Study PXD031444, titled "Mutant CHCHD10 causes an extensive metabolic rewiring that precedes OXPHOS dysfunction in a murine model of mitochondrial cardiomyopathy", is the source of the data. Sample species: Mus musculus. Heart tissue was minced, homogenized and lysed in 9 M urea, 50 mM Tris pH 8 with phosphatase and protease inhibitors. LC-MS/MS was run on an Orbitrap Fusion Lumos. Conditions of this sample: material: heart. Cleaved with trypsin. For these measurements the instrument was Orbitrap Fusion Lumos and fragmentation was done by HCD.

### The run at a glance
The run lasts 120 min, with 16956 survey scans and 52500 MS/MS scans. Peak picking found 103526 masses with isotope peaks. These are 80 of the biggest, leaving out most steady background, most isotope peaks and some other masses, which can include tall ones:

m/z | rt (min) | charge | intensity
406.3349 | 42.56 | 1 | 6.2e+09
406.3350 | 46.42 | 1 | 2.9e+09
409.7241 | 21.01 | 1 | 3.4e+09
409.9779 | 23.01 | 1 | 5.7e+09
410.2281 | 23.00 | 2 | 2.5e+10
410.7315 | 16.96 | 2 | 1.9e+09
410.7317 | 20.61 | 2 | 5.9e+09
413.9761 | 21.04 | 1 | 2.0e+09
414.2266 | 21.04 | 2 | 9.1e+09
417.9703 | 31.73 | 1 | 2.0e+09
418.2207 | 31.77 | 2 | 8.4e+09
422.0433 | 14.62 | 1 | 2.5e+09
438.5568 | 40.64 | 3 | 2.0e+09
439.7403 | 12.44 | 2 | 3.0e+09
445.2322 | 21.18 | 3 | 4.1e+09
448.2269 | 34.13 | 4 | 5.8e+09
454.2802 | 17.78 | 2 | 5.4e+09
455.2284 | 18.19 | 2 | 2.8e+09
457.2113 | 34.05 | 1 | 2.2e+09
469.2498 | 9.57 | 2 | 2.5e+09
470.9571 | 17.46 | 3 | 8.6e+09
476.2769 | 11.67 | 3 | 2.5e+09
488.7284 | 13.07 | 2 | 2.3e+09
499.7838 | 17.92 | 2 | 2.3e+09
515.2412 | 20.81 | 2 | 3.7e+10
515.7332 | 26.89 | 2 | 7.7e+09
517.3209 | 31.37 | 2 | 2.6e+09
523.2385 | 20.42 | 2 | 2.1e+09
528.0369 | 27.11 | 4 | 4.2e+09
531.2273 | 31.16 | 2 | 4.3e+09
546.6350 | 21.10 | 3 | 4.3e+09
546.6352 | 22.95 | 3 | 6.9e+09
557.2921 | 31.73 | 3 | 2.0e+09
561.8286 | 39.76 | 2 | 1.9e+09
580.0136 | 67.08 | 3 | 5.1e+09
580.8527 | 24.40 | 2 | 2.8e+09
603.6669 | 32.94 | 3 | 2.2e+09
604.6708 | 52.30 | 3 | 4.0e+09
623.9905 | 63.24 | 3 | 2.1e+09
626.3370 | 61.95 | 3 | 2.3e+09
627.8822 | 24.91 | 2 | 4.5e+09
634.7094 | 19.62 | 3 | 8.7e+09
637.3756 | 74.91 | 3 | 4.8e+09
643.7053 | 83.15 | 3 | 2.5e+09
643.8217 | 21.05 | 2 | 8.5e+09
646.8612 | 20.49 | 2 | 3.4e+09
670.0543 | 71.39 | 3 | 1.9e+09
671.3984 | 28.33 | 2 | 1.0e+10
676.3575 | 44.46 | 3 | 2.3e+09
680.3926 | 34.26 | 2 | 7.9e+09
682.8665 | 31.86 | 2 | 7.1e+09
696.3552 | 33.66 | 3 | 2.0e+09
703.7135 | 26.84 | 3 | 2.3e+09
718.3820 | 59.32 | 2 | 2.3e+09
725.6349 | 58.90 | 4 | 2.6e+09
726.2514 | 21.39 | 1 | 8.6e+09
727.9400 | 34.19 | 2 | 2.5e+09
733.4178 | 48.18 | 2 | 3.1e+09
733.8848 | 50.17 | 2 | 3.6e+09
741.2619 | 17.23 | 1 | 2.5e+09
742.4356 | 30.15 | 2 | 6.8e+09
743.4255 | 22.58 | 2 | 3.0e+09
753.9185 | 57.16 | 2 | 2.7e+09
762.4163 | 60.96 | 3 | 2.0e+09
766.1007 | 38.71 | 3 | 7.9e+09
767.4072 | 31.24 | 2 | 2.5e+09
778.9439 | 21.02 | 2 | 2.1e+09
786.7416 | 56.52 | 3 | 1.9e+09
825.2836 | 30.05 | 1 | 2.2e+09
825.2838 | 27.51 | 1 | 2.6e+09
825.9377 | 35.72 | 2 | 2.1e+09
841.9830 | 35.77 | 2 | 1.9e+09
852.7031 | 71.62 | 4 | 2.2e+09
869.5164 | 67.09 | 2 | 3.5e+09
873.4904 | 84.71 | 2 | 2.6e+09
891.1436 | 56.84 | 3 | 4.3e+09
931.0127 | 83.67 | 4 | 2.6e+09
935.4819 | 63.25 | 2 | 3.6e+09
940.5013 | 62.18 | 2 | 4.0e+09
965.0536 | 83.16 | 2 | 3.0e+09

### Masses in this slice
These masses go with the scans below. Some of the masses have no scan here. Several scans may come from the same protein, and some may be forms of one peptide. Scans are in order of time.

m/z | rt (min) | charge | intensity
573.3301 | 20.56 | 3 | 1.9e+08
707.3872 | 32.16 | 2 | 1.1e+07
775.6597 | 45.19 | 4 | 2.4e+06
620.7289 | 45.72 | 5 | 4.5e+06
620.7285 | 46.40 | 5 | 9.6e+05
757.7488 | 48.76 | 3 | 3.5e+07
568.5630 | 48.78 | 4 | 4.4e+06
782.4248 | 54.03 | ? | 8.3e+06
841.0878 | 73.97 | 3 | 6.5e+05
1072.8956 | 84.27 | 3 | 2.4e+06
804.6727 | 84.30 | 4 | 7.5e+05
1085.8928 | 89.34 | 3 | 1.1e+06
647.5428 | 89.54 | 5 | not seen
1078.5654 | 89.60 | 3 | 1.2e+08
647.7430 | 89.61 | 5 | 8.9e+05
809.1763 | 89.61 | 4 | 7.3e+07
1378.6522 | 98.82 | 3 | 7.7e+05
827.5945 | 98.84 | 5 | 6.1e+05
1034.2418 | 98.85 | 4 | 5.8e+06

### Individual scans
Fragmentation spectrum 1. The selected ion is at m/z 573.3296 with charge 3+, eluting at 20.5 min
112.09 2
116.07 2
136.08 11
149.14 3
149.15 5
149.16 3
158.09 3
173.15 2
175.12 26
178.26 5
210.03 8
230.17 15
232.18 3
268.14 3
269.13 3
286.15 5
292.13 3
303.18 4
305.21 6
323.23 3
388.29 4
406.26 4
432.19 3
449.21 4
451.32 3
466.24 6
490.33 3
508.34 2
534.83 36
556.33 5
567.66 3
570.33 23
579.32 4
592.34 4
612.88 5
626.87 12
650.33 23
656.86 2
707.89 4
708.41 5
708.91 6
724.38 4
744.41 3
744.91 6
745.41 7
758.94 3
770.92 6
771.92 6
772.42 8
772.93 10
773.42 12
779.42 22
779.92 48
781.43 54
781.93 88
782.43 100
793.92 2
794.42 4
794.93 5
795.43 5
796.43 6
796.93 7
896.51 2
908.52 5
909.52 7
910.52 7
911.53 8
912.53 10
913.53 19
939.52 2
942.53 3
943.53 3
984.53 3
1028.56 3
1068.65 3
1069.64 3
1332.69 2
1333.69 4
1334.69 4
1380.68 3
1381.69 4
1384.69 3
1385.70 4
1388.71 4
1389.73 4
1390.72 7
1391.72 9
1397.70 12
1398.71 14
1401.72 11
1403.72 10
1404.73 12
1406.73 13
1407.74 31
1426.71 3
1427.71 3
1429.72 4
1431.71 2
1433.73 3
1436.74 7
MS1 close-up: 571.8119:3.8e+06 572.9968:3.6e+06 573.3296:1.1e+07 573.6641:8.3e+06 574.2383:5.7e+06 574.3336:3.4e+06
Fragment annotation: 112.09 (imm(R-NH3)) | 136.08 (imm(Y)) | 158.09 (y1-NH3) | 175.12 (y1) | 286.15 (y2-NH3) | 303.18 (y2) | 305.21 (intact tag) | 406.26 (b1) | 449.21 (y3-NH3) | 466.24 (y3) | 534.83 (y6^2+) | 570.33 (b5^2+) | 579.32 (y4) | 592.34 (y7^2+) | 626.87 (b6^2+) | 650.33 (b3) | 656.86 (y8^2+) | 708.41 (b7^2+) | 708.91 (b7^2+ iso1) | 1068.65 (y6) | 1069.64 (y6 iso1)
Best candidate: [+304.2071]-TEDGK[+304.2071]IYQR (prob. 99%)

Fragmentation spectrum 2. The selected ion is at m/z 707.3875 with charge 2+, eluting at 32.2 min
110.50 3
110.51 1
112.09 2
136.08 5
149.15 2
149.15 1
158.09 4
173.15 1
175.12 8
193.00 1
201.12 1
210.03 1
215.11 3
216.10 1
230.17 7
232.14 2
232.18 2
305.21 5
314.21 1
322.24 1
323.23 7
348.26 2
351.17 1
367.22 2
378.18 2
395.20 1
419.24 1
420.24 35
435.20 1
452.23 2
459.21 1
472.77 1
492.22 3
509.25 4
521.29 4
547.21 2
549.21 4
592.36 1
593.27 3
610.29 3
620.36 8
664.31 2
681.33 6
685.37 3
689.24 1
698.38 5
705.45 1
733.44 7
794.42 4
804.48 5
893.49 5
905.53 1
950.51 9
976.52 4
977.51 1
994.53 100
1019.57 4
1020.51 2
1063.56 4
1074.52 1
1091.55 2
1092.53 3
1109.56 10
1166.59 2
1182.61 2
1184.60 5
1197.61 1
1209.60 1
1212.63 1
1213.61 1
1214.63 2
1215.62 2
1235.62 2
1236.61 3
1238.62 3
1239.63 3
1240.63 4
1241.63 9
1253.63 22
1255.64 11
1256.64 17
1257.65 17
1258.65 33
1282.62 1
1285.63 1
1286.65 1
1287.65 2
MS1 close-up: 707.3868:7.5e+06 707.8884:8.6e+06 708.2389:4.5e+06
Fragment annotation: 112.09 (imm(R-NH3)) | 136.08 (imm(Y)) | 158.09 (y1-NH3) | 175.12 (y1) | 201.12 (internal TV) | 215.11 (y2-NH3) | 216.10 (internal TGG) | 232.14 (y2) | 305.21 (intact tag) | 314.21 (internal TVI) | 378.18 (y3-NH3) | 395.20 (y3) | 420.24 (b1) | 435.20 (y4-NH3) | 452.23 (y4) | 492.22 (y5-NH3) | 509.25 (y5) | 521.29 (b2) | 592.36 (a3) | 593.27 (y6-NH3) | 610.29 (y6) | 620.36 (b3) | 664.31 (y7-NH3) | 681.33 (y7) | 698.38 (precursor-H2O^2+) | 705.45 (a4) | 733.44 (b4) | 794.42 (y8) | 804.48 (b5) | 893.49 (y9) | 905.53 (b6) | 976.52 (y10-H2O) | 977.51 (y10-NH3) | 994.53 (y10) | 1019.57 (b8)
Best candidate: [+304.2071]-N[+0.9840]TVIATGGYGR (prob. 99%)

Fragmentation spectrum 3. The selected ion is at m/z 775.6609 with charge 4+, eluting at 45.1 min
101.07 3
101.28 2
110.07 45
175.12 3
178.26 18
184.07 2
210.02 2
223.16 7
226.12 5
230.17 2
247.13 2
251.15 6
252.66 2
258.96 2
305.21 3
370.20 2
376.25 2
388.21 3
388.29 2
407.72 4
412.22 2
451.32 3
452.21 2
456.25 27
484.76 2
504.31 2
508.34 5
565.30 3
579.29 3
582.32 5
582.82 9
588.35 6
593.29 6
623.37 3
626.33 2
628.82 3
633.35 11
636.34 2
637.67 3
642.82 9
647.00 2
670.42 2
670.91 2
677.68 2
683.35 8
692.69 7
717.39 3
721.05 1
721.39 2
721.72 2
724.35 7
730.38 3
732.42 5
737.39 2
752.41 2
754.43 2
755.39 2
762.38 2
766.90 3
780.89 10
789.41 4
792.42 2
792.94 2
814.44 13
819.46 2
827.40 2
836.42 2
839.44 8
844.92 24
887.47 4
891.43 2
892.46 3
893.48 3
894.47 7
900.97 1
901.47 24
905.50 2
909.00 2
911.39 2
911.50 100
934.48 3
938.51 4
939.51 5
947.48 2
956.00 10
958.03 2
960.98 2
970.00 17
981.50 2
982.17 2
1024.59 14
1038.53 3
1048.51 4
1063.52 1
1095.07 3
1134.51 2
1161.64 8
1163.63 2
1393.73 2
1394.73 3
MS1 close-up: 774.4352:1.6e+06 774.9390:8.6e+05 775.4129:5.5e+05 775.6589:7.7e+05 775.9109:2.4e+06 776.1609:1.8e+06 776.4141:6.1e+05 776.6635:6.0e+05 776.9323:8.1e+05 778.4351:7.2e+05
Fragment annotation: 101.07 (imm(Q)) | 110.07 (imm(H)) | 175.12 (y1) | 223.16 (internal LH-CO) | 251.15 (internal LH) | 305.21 (intact tag) | 388.21 (internal LHH) | 407.72 (y7^2+) | 452.21 (internal PPEQ) | 456.25 (y8^2+) | 565.30 (internal PPEQL) | 588.35 (y5) | 593.29 (b8^2+) | 636.34 (internal PPEQLA) | 642.82 (b9^2+) | 647.00 (b14^3+) | 692.69 (b15^3+) | 717.39 (y6) | 721.39 (y22^4+) | 724.35 (b10^2+) | 730.38 (b16^3+) | 780.89 (b11^2+) | 814.44 (y7) | 836.42 (b12-NH3^2+) | 844.92 (b12^2+) | 892.46 (b13-H2O^2+) | 893.48 (y8-H2O) | 894.47 (y8-NH3) | 901.47 (b13^2+) | 911.50 (y8) | 958.03 (y16^2+) | 970.00 (b14^2+) | 1024.59 (y9) | 1038.53 (b15^2+) | 1048.51 (b7) | 1095.07 (b16^2+) | 1161.64 (y10)
Best candidate: GC[+57.0215]GPEK[+304.2071]DHVYLQLHHLPPEQLATR (prob. 99%)

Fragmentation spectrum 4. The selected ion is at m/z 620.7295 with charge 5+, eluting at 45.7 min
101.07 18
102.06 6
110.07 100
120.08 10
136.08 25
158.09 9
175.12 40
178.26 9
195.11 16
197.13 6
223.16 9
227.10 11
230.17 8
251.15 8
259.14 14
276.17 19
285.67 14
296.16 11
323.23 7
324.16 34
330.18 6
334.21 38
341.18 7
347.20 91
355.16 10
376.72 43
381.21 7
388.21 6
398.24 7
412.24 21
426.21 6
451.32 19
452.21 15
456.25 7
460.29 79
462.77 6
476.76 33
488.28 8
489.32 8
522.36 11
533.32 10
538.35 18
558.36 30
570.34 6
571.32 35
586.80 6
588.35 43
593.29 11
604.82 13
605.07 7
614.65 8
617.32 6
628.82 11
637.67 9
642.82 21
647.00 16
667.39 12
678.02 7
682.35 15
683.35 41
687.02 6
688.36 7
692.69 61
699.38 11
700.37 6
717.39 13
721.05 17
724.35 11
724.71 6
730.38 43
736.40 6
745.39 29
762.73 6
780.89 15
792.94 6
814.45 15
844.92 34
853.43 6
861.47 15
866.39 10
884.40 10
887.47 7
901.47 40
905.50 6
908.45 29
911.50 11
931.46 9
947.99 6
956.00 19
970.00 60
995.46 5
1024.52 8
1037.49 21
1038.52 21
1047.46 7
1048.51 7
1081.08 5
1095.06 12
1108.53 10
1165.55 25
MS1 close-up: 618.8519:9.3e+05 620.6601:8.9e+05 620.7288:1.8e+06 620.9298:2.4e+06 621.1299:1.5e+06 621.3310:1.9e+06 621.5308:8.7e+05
Same neutral mass as scan 3, in a different charge state. The peaks in common include scan 3's b16^2+, b16^3+, y1, y5, y6, y7, y8 and y8^2+.
Fragment annotation: 101.07 (imm(Q)) | 102.06 (imm(E)) | 110.07 (imm(H)) | 136.08 (imm(Y)) | 158.09 (y1-NH3) | 175.12 (y1) | 195.11 (internal PP) | 223.16 (internal LH-CO) | 227.10 (internal PE) | 251.15 (internal LH) | 259.14 (y2-NH3) | 276.17 (y2) | 285.67 (y5-H2O^2+) | 324.16 (internal PPE) | 330.18 (y3-NH3) | 347.20 (y3) | 355.16 (internal PEQ) | 388.21 (internal LHH) | 452.21 (internal PPEQ) | 456.25 (y8^2+) | 460.29 (y4) | 570.34 (y5-H2O) | 571.32 (y5-NH3) | 588.35 (y5) | 593.29 (b8^2+) | 617.32 (precursor-NH3^5+) | 642.82 (b9^2+) | 647.00 (b14^3+) | 692.69 (b15^3+) | 699.38 (y6-H2O) | 700.37 (y6-NH3) | 717.39 (y6) | 724.35 (b10^2+) | 730.38 (b16^3+) | 762.73 (b17^3+) | 780.89 (b11^2+) | 814.45 (y7) | 844.92 (b12^2+) | 901.47 (b13^2+) | 911.50 (y8) | 970.00 (b14^2+) | 1038.52 (b15^2+) | 1048.51 (b7) | 1095.06 (b16^2+)
Best candidate: GC[+57.0215]GPEK[+304.2071]DHVYLQLHHLPPEQLATR (prob. 99%)

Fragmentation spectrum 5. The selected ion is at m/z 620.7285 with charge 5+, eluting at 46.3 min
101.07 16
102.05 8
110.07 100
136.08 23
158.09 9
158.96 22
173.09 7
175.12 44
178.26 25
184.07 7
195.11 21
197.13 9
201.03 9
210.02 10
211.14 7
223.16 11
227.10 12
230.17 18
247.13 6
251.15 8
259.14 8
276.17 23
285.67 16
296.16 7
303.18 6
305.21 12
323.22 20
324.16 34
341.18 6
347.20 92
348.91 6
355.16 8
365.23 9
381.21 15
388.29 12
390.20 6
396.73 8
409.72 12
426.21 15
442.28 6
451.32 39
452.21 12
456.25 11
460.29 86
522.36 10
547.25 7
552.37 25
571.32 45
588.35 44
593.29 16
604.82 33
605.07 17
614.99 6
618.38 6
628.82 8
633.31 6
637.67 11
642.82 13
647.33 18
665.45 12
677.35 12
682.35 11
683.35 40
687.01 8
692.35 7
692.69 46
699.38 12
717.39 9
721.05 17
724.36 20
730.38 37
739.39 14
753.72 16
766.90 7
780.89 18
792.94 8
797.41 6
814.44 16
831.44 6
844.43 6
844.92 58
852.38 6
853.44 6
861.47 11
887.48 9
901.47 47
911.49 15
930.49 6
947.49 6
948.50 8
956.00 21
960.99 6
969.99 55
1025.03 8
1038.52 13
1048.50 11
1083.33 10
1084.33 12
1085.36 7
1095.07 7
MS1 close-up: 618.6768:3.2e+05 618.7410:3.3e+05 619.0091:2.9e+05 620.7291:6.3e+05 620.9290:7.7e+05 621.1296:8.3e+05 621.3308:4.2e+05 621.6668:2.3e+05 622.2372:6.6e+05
The same precursor as scan 4. The peaks in common include that scan's y2, y3, y4, y5, y6, y7, y8 and y8^2+.
Fragment annotation: 101.07 (imm(Q)) | 102.05 (imm(E)) | 110.07 (imm(H)) | 136.08 (imm(Y)) | 158.09 (y1-NH3) | 173.09 (internal AT) | 175.12 (y1) | 195.11 (internal PP) | 211.14 (internal LP) | 223.16 (internal LH-CO) | 227.10 (internal PE) | 251.15 (internal LH) | 259.14 (y2-NH3) | 276.17 (y2) | 285.67 (y5-H2O^2+) | 305.21 (intact tag) | 324.16 (internal PPE) | 347.20 (y3) | 355.16 (internal PEQ) | 442.28 (y4-H2O) | 452.21 (internal PPEQ) | 456.25 (y8^2+) | 460.29 (y4) | 571.32 (y5-NH3) | 588.35 (y5) | 593.29 (b8^2+) | 642.82 (b9^2+) | 692.69 (b15^3+) | 699.38 (y6-H2O) | 717.39 (y6) | 724.36 (b10^2+) | 730.38 (b16^3+) | 780.89 (b11^2+) | 797.41 (y7-NH3) | 814.44 (y7) | 844.92 (b12^2+) | 901.47 (b13^2+) | 911.49 (y8) | 960.99 (b14-H2O^2+) | 969.99 (b14^2+) | 1038.52 (b15^2+) | 1048.50 (b7) | 1095.07 (b16^2+)
Best candidate: GC[+57.0215]GPEK[+304.2071]DHVYLQLHHLPPEQLATR (prob. 99%)

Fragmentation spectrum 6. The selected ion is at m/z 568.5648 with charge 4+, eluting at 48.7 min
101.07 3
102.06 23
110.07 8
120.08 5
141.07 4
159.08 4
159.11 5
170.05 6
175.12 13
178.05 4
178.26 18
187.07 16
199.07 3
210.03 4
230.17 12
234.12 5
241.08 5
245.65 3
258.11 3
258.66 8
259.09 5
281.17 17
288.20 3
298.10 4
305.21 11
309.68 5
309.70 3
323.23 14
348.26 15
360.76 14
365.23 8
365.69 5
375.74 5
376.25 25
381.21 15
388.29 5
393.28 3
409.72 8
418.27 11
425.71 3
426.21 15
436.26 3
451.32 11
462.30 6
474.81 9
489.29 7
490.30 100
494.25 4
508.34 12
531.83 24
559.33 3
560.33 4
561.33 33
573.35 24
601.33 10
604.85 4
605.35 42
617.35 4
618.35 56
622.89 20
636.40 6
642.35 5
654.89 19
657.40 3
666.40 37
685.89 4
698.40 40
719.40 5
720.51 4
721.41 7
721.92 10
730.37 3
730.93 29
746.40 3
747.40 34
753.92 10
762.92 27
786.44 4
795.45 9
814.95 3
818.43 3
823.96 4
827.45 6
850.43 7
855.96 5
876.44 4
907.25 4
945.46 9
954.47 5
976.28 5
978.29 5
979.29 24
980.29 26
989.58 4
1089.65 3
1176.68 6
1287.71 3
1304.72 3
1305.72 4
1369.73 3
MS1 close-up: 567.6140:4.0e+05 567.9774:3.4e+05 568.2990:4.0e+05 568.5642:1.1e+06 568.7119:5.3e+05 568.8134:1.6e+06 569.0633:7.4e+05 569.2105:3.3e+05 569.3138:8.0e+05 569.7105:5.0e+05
Fragment annotation: 102.06 (imm(E)) | 159.08 (internal GE-CO) | 175.12 (y1) | 187.07 (internal GE) | 241.08 (internal EE-H2O) | 258.11 (internal AGE) | 259.09 (internal EE) | 288.20 (y2) | 305.21 (intact tag) | 348.26 (a1) | 360.76 (y3^2+) | 376.25 (b1) | 418.27 (y4^2+) | 462.30 (a2) | 474.81 (y5^2+) | 490.30 (b2) | 531.83 (y6^2+) | 561.33 (b3) | 573.35 (y7-CH4SO^2+) | 601.33 (b4-NH3) | 605.35 (y7^2+) | 618.35 (b4) | 622.89 (y8-CH4SO^2+) | 654.89 (y8^2+) | 666.40 (y9-CH4SO^2+) | 698.40 (y9^2+) | 719.40 (a5) | 720.51 (y3) | 730.37 (b5-NH3) | 730.93 (y10-CH4SO^2+) | 747.40 (b5) | 753.92 (y10-H2O^2+) | 762.92 (y10^2+) | 795.45 (y11-CH4SO^2+) | 818.43 (y11-H2O^2+) | 823.96 (y12-CH4SO^2+) | 827.45 (y11^2+) | 855.96 (y12^2+) | 876.44 (b6) | 945.46 (b7-H2O)
Best candidate: [+304.2071]-ANAGEESVM[+15.9949]NLDK[+304.2071]LR (prob. 99%)

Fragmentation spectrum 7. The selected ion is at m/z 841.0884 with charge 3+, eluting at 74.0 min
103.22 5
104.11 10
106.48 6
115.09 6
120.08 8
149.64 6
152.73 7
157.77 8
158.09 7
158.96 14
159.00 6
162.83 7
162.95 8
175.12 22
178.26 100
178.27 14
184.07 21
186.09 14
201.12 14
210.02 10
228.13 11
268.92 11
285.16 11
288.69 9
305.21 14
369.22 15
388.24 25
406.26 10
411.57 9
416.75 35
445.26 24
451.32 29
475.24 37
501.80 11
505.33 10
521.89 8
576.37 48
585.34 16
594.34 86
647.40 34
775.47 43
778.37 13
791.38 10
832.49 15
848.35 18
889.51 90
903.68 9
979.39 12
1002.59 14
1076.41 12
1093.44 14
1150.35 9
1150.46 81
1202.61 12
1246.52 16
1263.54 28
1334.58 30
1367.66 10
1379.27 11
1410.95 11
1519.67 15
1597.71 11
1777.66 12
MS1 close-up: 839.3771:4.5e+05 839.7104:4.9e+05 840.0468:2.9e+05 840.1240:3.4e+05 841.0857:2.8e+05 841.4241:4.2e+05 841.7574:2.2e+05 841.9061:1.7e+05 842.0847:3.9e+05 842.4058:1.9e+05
Fragment annotation: 158.09 (y1-NH3) | 175.12 (y1) | 186.09 (internal QG) | 228.13 (internal IN) | 285.16 (internal GIN) | 305.21 (intact tag) | 406.26 (b1) | 475.24 (y3) | 505.33 (b2) | 576.37 (b3) | 647.40 (b4) | 775.47 (b5) | 832.49 (b6) | 848.35 (y6) | 889.51 (b7) | 979.39 (y7) | 1002.59 (b8) | 1076.41 (y8-NH3) | 1093.44 (y8) | 1150.46 (y9) | 1246.52 (y10-NH3) | 1263.54 (y10) | 1334.58 (y11) | 1519.67 (y13)
Best candidate: [+304.2071]-TVAAQGGINAALGNMEEDNWR (prob. 99%)

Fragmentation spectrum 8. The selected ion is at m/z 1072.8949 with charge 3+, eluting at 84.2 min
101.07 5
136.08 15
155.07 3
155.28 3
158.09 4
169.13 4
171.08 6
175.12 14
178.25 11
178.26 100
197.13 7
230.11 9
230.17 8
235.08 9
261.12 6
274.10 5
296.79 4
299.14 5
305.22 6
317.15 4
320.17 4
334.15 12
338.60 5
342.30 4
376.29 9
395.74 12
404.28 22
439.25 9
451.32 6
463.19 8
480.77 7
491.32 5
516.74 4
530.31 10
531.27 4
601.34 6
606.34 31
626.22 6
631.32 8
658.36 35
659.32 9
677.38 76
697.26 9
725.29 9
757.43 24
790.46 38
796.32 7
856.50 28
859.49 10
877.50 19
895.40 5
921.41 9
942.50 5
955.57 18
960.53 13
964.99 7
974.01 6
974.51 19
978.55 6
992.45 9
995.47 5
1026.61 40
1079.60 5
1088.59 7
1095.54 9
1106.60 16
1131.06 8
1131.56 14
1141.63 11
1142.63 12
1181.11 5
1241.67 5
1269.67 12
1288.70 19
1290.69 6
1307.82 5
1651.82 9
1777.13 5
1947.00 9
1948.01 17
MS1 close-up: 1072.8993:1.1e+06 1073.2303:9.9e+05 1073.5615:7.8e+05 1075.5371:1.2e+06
Fragment annotation: no assignments
Best candidate: no confident match

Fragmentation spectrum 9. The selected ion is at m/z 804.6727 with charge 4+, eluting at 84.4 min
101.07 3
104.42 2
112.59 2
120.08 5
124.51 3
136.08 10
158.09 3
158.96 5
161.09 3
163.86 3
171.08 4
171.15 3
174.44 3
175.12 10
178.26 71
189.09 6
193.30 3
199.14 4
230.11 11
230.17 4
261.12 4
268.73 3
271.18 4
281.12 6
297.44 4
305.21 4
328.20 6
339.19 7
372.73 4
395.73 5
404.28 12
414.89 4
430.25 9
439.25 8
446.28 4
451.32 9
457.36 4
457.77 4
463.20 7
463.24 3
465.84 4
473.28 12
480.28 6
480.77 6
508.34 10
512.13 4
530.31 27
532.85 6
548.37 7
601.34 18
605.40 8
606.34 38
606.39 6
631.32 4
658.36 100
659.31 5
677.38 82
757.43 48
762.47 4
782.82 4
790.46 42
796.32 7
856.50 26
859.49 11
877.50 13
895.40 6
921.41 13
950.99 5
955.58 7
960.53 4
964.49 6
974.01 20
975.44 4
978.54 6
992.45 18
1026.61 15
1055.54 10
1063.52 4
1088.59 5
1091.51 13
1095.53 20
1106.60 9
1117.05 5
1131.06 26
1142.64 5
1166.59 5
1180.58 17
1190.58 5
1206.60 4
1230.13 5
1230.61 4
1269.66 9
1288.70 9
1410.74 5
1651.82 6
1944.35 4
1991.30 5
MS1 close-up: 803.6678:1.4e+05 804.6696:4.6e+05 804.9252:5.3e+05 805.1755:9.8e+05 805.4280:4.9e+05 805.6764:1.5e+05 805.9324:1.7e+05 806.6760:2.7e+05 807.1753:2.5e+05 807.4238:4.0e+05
Fragment annotation: 101.07 (imm(Q)) | 120.08 (imm(F)) | 136.08 (imm(Y)) | 158.09 (y1-NH3) | 161.09 (internal ST-CO) | 171.08 (internal ST-H2O) | 171.15 (internal VV-CO) | 175.12 (y1) | 189.09 (internal ST) | 199.14 (internal VV) | 230.11 (internal TQ) | 261.12 (internal YP) | 271.18 (y2-NH3) | 305.21 (intact tag) | 328.20 (y3-NH3) | 404.28 (b1) | 463.20 (internal VD[-18.0106]HE) | 473.28 (y5) | 530.31 (y6) | 601.34 (y7) | 606.34 (b3) | 658.36 (y8) | 659.31 (internal PVVD[-18.0106]HE) | 677.38 (b4) | 757.43 (y9) | 762.47 (a5) | 790.46 (b5) | 856.50 (y10) | 859.49 (b6-H2O) | 877.50 (b6) | 955.58 (y11) | 960.53 (b7-H2O) | 964.49 (b15^2+) | 974.01 (y20^2+) | 978.54 (b7) | 1026.61 (y12) | 1055.54 (y21^2+) | 1088.59 (b8-H2O) | 1095.53 (b17^2+) | 1106.60 (b8) | 1131.06 (b18^2+) | 1180.58 (b19^2+) | 1230.13 (b20^2+) | 1269.66 (b9) | 1288.70 (y14) | 1651.82 (y17)
Best candidate: [+304.2071]-VSDAISTQYPVVD[-18.0106]HEFDAVVVGAGGAGLR (prob. 55%); [+304.2071]-VSDAISTQYPVVDHE[-18.0106]FDAVVVGAGGAGLR (prob. 30%)
Same sequence; the site is what is uncertain.

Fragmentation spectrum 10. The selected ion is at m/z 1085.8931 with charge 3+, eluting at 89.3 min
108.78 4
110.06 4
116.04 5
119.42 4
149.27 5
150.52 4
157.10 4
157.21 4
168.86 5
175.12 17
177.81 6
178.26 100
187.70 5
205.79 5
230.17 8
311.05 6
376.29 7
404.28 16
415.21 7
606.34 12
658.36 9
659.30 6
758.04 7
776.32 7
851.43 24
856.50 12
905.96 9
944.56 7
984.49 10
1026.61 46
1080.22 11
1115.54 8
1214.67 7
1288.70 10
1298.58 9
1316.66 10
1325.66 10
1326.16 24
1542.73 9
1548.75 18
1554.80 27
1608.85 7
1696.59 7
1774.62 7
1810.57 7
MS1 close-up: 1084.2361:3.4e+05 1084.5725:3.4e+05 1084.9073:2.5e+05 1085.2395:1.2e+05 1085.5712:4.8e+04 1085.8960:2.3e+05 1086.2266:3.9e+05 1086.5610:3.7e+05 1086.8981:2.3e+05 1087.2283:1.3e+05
Fragment annotation: 175.12 (y1) | 376.29 (a1) | 404.28 (b1) | 606.34 (b3) | 658.36 (y8) | 856.50 (y10) | 984.49 (b15^2+) | 1026.61 (y12) | 1080.22 (precursor-NH3^3+) | 1115.54 (b17^2+) | 1288.70 (y14) | 1316.66 (y26-H2O^2+) | 1325.66 (y26^2+) | 1326.16 (y26^2+ iso1) | 1554.80 (y16)
Best candidate: [+304.2071]-VSDAISTQYPVVDHEFDAVVVGAGGAGLR, carrying a sodium ion in place of a proton (+21.982 Da) at an undetermined site (prob. 40%)

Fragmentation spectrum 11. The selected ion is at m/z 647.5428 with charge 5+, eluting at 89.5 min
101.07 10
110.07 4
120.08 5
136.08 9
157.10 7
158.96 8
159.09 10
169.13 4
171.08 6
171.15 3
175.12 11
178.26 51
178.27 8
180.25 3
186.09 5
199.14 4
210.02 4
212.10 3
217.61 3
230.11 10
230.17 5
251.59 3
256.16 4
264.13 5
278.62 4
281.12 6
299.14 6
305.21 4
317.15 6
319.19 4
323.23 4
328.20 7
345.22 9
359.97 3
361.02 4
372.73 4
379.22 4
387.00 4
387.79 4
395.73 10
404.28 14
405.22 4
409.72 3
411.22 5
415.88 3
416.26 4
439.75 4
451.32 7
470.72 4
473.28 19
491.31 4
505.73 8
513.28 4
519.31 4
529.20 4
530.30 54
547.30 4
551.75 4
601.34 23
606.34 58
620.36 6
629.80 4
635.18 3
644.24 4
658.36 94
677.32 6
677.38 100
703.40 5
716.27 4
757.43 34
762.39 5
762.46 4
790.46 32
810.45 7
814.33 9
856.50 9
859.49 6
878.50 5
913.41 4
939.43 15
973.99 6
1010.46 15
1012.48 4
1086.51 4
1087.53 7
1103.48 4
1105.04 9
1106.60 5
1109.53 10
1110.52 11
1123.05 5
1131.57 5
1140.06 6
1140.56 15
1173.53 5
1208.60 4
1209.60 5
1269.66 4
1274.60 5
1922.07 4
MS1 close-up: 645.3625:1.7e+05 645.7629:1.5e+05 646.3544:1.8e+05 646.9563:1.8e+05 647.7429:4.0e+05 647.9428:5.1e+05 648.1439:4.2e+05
Fragment annotation: 101.07 (imm(Q)) | 110.07 (imm(H)) | 120.08 (imm(F)) | 136.08 (imm(Y)) | 157.10 (internal VG) | 171.15 (internal VV-CO) | 175.12 (y1) | 186.09 (internal GAG) | 199.14 (internal VV) | 212.10 (internal TQ-H2O) | 230.11 (internal TQ) | 256.16 (internal VVG) | 299.14 (internal STQ-H2O) | 305.21 (intact tag) | 317.15 (internal STQ) | 328.20 (y3-NH3) | 345.22 (y3) | 379.22 (y9^2+) | 404.28 (b1) | 411.22 (internal PVVD) | 416.26 (y4) | 473.28 (y5) | 491.31 (b2) | 513.28 (y6-NH3) | 529.20 (internal DHEF) | 530.30 (y6) | 601.34 (y7) | 606.34 (b3) | 658.36 (y8) | 677.38 (b4) | 757.43 (y9) | 762.46 (a5) | 790.46 (b5) | 856.50 (y10) | 859.49 (b6-H2O) | 1106.60 (b8) | 1140.06 (b18^2+) | 1140.56 (b18^2+ iso1) | 1269.66 (b9)
Best candidate: [+304.2071]-VSDAISTQYPVVDHEFDAVVVGAGGAGLR (prob. 99%)

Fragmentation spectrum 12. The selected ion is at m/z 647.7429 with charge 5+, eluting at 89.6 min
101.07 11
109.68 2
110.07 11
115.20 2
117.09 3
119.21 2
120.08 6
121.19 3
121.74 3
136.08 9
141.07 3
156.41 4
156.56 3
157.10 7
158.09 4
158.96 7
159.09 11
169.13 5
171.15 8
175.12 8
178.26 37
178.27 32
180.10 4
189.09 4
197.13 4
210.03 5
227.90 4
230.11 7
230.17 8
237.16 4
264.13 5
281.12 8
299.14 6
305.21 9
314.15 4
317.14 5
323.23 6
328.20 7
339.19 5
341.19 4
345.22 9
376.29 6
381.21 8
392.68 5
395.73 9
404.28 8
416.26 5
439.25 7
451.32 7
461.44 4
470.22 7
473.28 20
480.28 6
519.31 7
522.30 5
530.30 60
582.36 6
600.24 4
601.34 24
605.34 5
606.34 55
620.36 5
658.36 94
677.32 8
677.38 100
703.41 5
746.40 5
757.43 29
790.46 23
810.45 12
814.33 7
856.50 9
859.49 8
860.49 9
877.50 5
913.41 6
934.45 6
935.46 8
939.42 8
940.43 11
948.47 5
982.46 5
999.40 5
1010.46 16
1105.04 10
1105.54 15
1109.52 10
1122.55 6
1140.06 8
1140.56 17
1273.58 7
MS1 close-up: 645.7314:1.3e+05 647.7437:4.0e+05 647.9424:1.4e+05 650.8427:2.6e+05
Fragment annotation: 101.07 (imm(Q)) | 110.07 (imm(H)) | 120.08 (imm(F)) | 136.08 (imm(Y)) | 157.10 (internal VG) | 158.09 (y1-NH3) | 169.13 (internal PV-CO) | 175.12 (y1) | 189.09 (internal ST) | 197.13 (internal PV) | 230.11 (internal TQ) | 299.14 (internal STQ-H2O) | 305.21 (intact tag) | 317.14 (internal STQ) | 328.20 (y3-NH3) | 345.22 (y3) | 376.29 (a1) | 404.28 (b1) | 416.26 (y4) | 473.28 (y5) | 530.30 (y6) | 601.34 (y7) | 606.34 (b3) | 658.36 (y8) | 677.38 (b4) | 757.43 (y9) | 790.46 (b5) | 856.50 (y10) | 859.49 (b6-H2O) | 860.49 (b6-H2O iso1) | 877.50 (b6) | 1140.06 (b18^2+) | 1140.56 (b18^2+ iso1)
Best candidate: [+304.2071]-VSDAISTQYPVVDHEFDAVVVGAGGAGLR at M+1 (prob. 98%)

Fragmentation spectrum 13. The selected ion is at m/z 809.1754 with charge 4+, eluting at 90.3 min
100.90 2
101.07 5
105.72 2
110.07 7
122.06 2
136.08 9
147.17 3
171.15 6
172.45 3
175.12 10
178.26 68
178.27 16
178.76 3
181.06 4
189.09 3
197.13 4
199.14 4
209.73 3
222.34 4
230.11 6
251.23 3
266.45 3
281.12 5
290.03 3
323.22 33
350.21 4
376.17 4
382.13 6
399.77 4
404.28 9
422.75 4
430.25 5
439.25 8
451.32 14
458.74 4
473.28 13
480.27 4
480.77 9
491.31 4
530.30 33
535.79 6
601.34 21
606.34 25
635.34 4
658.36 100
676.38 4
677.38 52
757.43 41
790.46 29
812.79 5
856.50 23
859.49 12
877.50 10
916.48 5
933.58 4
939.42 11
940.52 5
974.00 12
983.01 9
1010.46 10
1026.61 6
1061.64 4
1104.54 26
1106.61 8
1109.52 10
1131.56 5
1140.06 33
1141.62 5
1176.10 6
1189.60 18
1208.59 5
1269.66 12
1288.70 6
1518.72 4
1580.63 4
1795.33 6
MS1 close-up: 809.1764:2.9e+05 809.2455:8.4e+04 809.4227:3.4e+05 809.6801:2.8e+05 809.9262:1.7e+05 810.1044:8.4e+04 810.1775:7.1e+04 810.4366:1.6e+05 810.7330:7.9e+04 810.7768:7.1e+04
Same neutral mass as scan 11, in a different charge state. Shared peaks include scan 11's b18^2+, y1, y5, y6, y7, y8, y9 and y10.
Fragment annotation: 101.07 (imm(Q)) | 110.07 (imm(H)) | 136.08 (imm(Y)) | 171.15 (internal VV-CO) | 175.12 (y1) | 189.09 (internal ST) | 197.13 (internal PV) | 199.14 (internal VV) | 230.11 (internal TQ) | 382.13 (internal DHE) | 404.28 (b1) | 473.28 (y5) | 491.31 (b2) | 530.30 (y6) | 601.34 (y7) | 606.34 (b3) | 658.36 (y8) | 677.38 (b4) | 757.43 (y9) | 790.46 (b5) | 856.50 (y10) | 859.49 (b6-H2O) | 877.50 (b6) | 983.01 (y20^2+) | 1026.61 (y12) | 1104.54 (b17^2+) | 1106.61 (b8) | 1140.06 (b18^2+) | 1141.62 (y13) | 1189.60 (b19^2+) | 1269.66 (b9) | 1288.70 (y14)
Best candidate: [+304.2071]-VSDAISTQYPVVDHEFDAVVVGAGGAGLR (prob. 99%)

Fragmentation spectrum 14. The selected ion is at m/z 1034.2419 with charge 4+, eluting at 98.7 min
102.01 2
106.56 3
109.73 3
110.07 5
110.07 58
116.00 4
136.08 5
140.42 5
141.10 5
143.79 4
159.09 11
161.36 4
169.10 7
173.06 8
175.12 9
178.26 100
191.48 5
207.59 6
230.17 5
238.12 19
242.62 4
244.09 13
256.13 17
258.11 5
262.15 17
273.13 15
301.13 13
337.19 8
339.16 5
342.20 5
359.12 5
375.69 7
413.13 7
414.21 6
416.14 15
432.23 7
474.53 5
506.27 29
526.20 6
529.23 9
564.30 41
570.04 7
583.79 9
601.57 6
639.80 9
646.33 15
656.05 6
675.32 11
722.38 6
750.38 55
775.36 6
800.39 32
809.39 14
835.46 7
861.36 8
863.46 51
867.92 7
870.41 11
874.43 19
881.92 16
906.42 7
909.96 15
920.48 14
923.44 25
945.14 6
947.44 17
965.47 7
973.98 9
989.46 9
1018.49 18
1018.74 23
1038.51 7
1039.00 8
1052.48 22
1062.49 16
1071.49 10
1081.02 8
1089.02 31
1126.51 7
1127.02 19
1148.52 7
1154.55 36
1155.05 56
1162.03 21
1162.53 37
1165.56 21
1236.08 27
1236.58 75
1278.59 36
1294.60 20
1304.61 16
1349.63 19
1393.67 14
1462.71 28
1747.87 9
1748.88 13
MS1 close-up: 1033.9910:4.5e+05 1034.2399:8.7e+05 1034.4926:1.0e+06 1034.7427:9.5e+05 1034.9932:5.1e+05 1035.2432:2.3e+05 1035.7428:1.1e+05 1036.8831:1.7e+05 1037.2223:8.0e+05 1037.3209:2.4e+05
Fragment annotation: 110.07 (imm(H)) | 136.08 (imm(Y)) | 159.09 (imm(W)) | 175.12 (y1) | 238.12 (internal PAS-H2O) | 256.13 (internal PAS) | 262.15 (y2) | 342.20 (internal VEL) | 359.12 (internal DQD) | 414.21 (internal IHY) | 416.14 (internal GDQD) | 506.27 (y4) | 564.30 (b3) | 646.33 (y6-CH4SO) | 722.38 (a4) | 750.38 (b4) | 800.39 (b12^2+) | 809.39 (y7-CH4SO) | 835.46 (a5) | 863.46 (b5) | 881.92 (b13^2+) | 920.48 (b6) | 923.44 (y8-CH4SO) | 947.44 (b14^2+) | 989.46 (b15-NH3^2+) | 1052.48 (y9-CH4SO) | 1062.49 (b16^2+) | 1126.51 (b17^2+) | 1162.03 (b18^2+) | 1162.53 (b18^2+ iso1) | 1165.56 (y10-CH4SO) | 1278.59 (b9) | 1294.60 (y11-CH4SO) | 1349.63 (b10) | 1393.67 (y12-CH4SO) | 1462.71 (b11) | 1747.87 (y16-CH4SO) | 1748.88 (y16-CH4SO iso1)
Best candidate: [+304.2071]-GSDWLGDQDAIHYMTEQAPASVVELENYGM[+15.9949]PFSR (prob. 90%)

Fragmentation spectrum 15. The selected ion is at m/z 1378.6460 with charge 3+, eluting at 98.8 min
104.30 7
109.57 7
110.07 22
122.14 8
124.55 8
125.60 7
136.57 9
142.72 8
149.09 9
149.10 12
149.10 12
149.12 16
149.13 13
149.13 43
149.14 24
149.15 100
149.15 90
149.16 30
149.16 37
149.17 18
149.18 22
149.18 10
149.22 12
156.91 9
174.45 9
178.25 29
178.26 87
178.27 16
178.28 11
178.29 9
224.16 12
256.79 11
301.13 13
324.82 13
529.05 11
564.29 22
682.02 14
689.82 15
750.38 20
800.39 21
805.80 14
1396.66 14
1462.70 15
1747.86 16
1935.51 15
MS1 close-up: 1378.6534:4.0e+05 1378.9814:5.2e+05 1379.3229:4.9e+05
Fragment annotation: 110.07 (imm(H)) | 564.29 (b3) | 750.38 (b4) | 800.39 (b12^2+) | 1396.66 (b23^2+) | 1462.70 (b11)
Best candidate: [+304.2071]-GSDWLGDQDAIHYM[+15.9949]TEQAPASVVELENYGMPFSR (prob. 45%); [+304.2071]-GSDWLGDQDAIHYMTEQAPASVVELENYGM[+15.9949]PFSR (prob. 15%)
Same sequence; the site is what is uncertain.

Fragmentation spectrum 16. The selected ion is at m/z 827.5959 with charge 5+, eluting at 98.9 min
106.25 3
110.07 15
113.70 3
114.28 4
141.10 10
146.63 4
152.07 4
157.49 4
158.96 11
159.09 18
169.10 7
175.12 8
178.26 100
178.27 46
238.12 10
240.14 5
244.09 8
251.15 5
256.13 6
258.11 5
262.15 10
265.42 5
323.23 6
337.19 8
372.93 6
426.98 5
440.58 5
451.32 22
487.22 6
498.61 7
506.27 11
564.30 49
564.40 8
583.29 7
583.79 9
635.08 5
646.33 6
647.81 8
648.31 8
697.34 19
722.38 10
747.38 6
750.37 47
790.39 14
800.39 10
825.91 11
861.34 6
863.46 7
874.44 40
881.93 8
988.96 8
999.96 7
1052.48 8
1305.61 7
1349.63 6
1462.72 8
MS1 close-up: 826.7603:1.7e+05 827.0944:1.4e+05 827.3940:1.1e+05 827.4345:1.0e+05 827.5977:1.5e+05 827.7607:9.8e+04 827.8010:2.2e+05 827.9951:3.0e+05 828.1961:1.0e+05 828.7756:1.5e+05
The same neutral mass as scan 14, at another charge and at about the same time. Shared peaks include scan 14's b5, b10, b11, b12^2+, b13^2+, y1, y2 and y4.
Fragment annotation: 110.07 (imm(H)) | 159.09 (imm(W)) | 175.12 (y1) | 238.12 (internal PAS-H2O) | 240.14 (internal APA) | 256.13 (internal PAS) | 262.15 (y2) | 506.27 (y4) | 564.30 (b3) | 646.33 (y6-CH4SO) | 722.38 (a4) | 750.37 (b4) | 800.39 (b12^2+) | 863.46 (b5) | 881.93 (b13^2+) | 988.96 (b15-H2O^2+) | 1052.48 (y9-CH4SO) | 1349.63 (b10) | 1462.72 (b11)
Best candidate: [+304.2071]-GSDWLGDQDAIHYMTEQAPASVVELENYGM[+15.9949]PFSR (prob. 60%); [+304.2071]-GSDWLGDQDAIHYM[+15.9949]TEQAPASVVELENYGMPFSR (prob. 25%)
Same sequence; the site is what is uncertain.

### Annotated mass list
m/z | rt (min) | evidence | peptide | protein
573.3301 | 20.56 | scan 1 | [+304.2071]-TEDGK[+304.2071]IYQR | Sdha
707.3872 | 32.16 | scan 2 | [+304.2071]-N[+0.9840]TVIATGGYGR | Sdha
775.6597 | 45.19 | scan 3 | GC[+57.0215]GPEK[+304.2071]DHVYLQLHHLPPEQLATR | Sdha
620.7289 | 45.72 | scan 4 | GC[+57.0215]GPEK[+304.2071]DHVYLQLHHLPPEQLATR | Sdha
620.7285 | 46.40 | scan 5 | GC[+57.0215]GPEK[+304.2071]DHVYLQLHHLPPEQLATR | Sdha
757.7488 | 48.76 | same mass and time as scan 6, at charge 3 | [+304.2071]-ANAGEESVM[+15.9949]NLDK[+304.2071]LR | Sdha
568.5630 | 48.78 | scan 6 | [+304.2071]-ANAGEESVM[+15.9949]NLDK[+304.2071]LR | Sdha
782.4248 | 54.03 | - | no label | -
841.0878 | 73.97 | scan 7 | [+304.2071]-TVAAQGGINAALGNMEEDNWR | Sdha
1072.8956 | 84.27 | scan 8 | no label | -
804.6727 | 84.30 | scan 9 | [+304.2071]-VSDAISTQYPVVD[-18.0106]HEFDAVVVGAGGAGLR (site uncertain) | Sdha
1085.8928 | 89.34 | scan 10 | [+304.2071]-VSDAISTQYPVVDHEFDAVVVGAGGAGLR and a sodium ion in place of a proton (+21.982 Da), position not fixed by the fragments (only a guess) | Sdha, if the peptide is right
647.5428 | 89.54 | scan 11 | [+304.2071]-VSDAISTQYPVVDHEFDAVVVGAGGAGLR | Sdha
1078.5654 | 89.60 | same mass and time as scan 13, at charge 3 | [+304.2071]-VSDAISTQYPVVDHEFDAVVVGAGGAGLR | Sdha
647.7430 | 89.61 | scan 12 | [+304.2071]-VSDAISTQYPVVDHEFDAVVVGAGGAGLR at M+1 | Sdha
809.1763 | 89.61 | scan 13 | [+304.2071]-VSDAISTQYPVVDHEFDAVVVGAGGAGLR | Sdha
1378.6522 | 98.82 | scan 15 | [+304.2071]-GSDWLGDQDAIHYM[+15.9949]TEQAPASVVELENYGMPFSR (only a guess) | Sdha, if the peptide is right
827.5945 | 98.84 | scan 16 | [+304.2071]-GSDWLGDQDAIHYMTEQAPASVVELENYGM[+15.9949]PFSR (site uncertain) | Sdha
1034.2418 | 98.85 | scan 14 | [+304.2071]-GSDWLGDQDAIHYMTEQAPASVVELENYGM[+15.9949]PFSR | Sdha

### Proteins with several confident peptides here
- Scans 1, 2, 3, 4, 5, 6, 7, 9, 11, 12, 13, 14 and 16: 7 peptides of Succinate dehydrogenase [ubiquinone] flavoprotein subunit, mitochondrial (Sdha, Q8K2B3). These scans cover residues 47-75, 100-120, 129-171, 251-261, 356-379 and 486-500 of its 664 residues. Scans 10 and 15 may belong here too.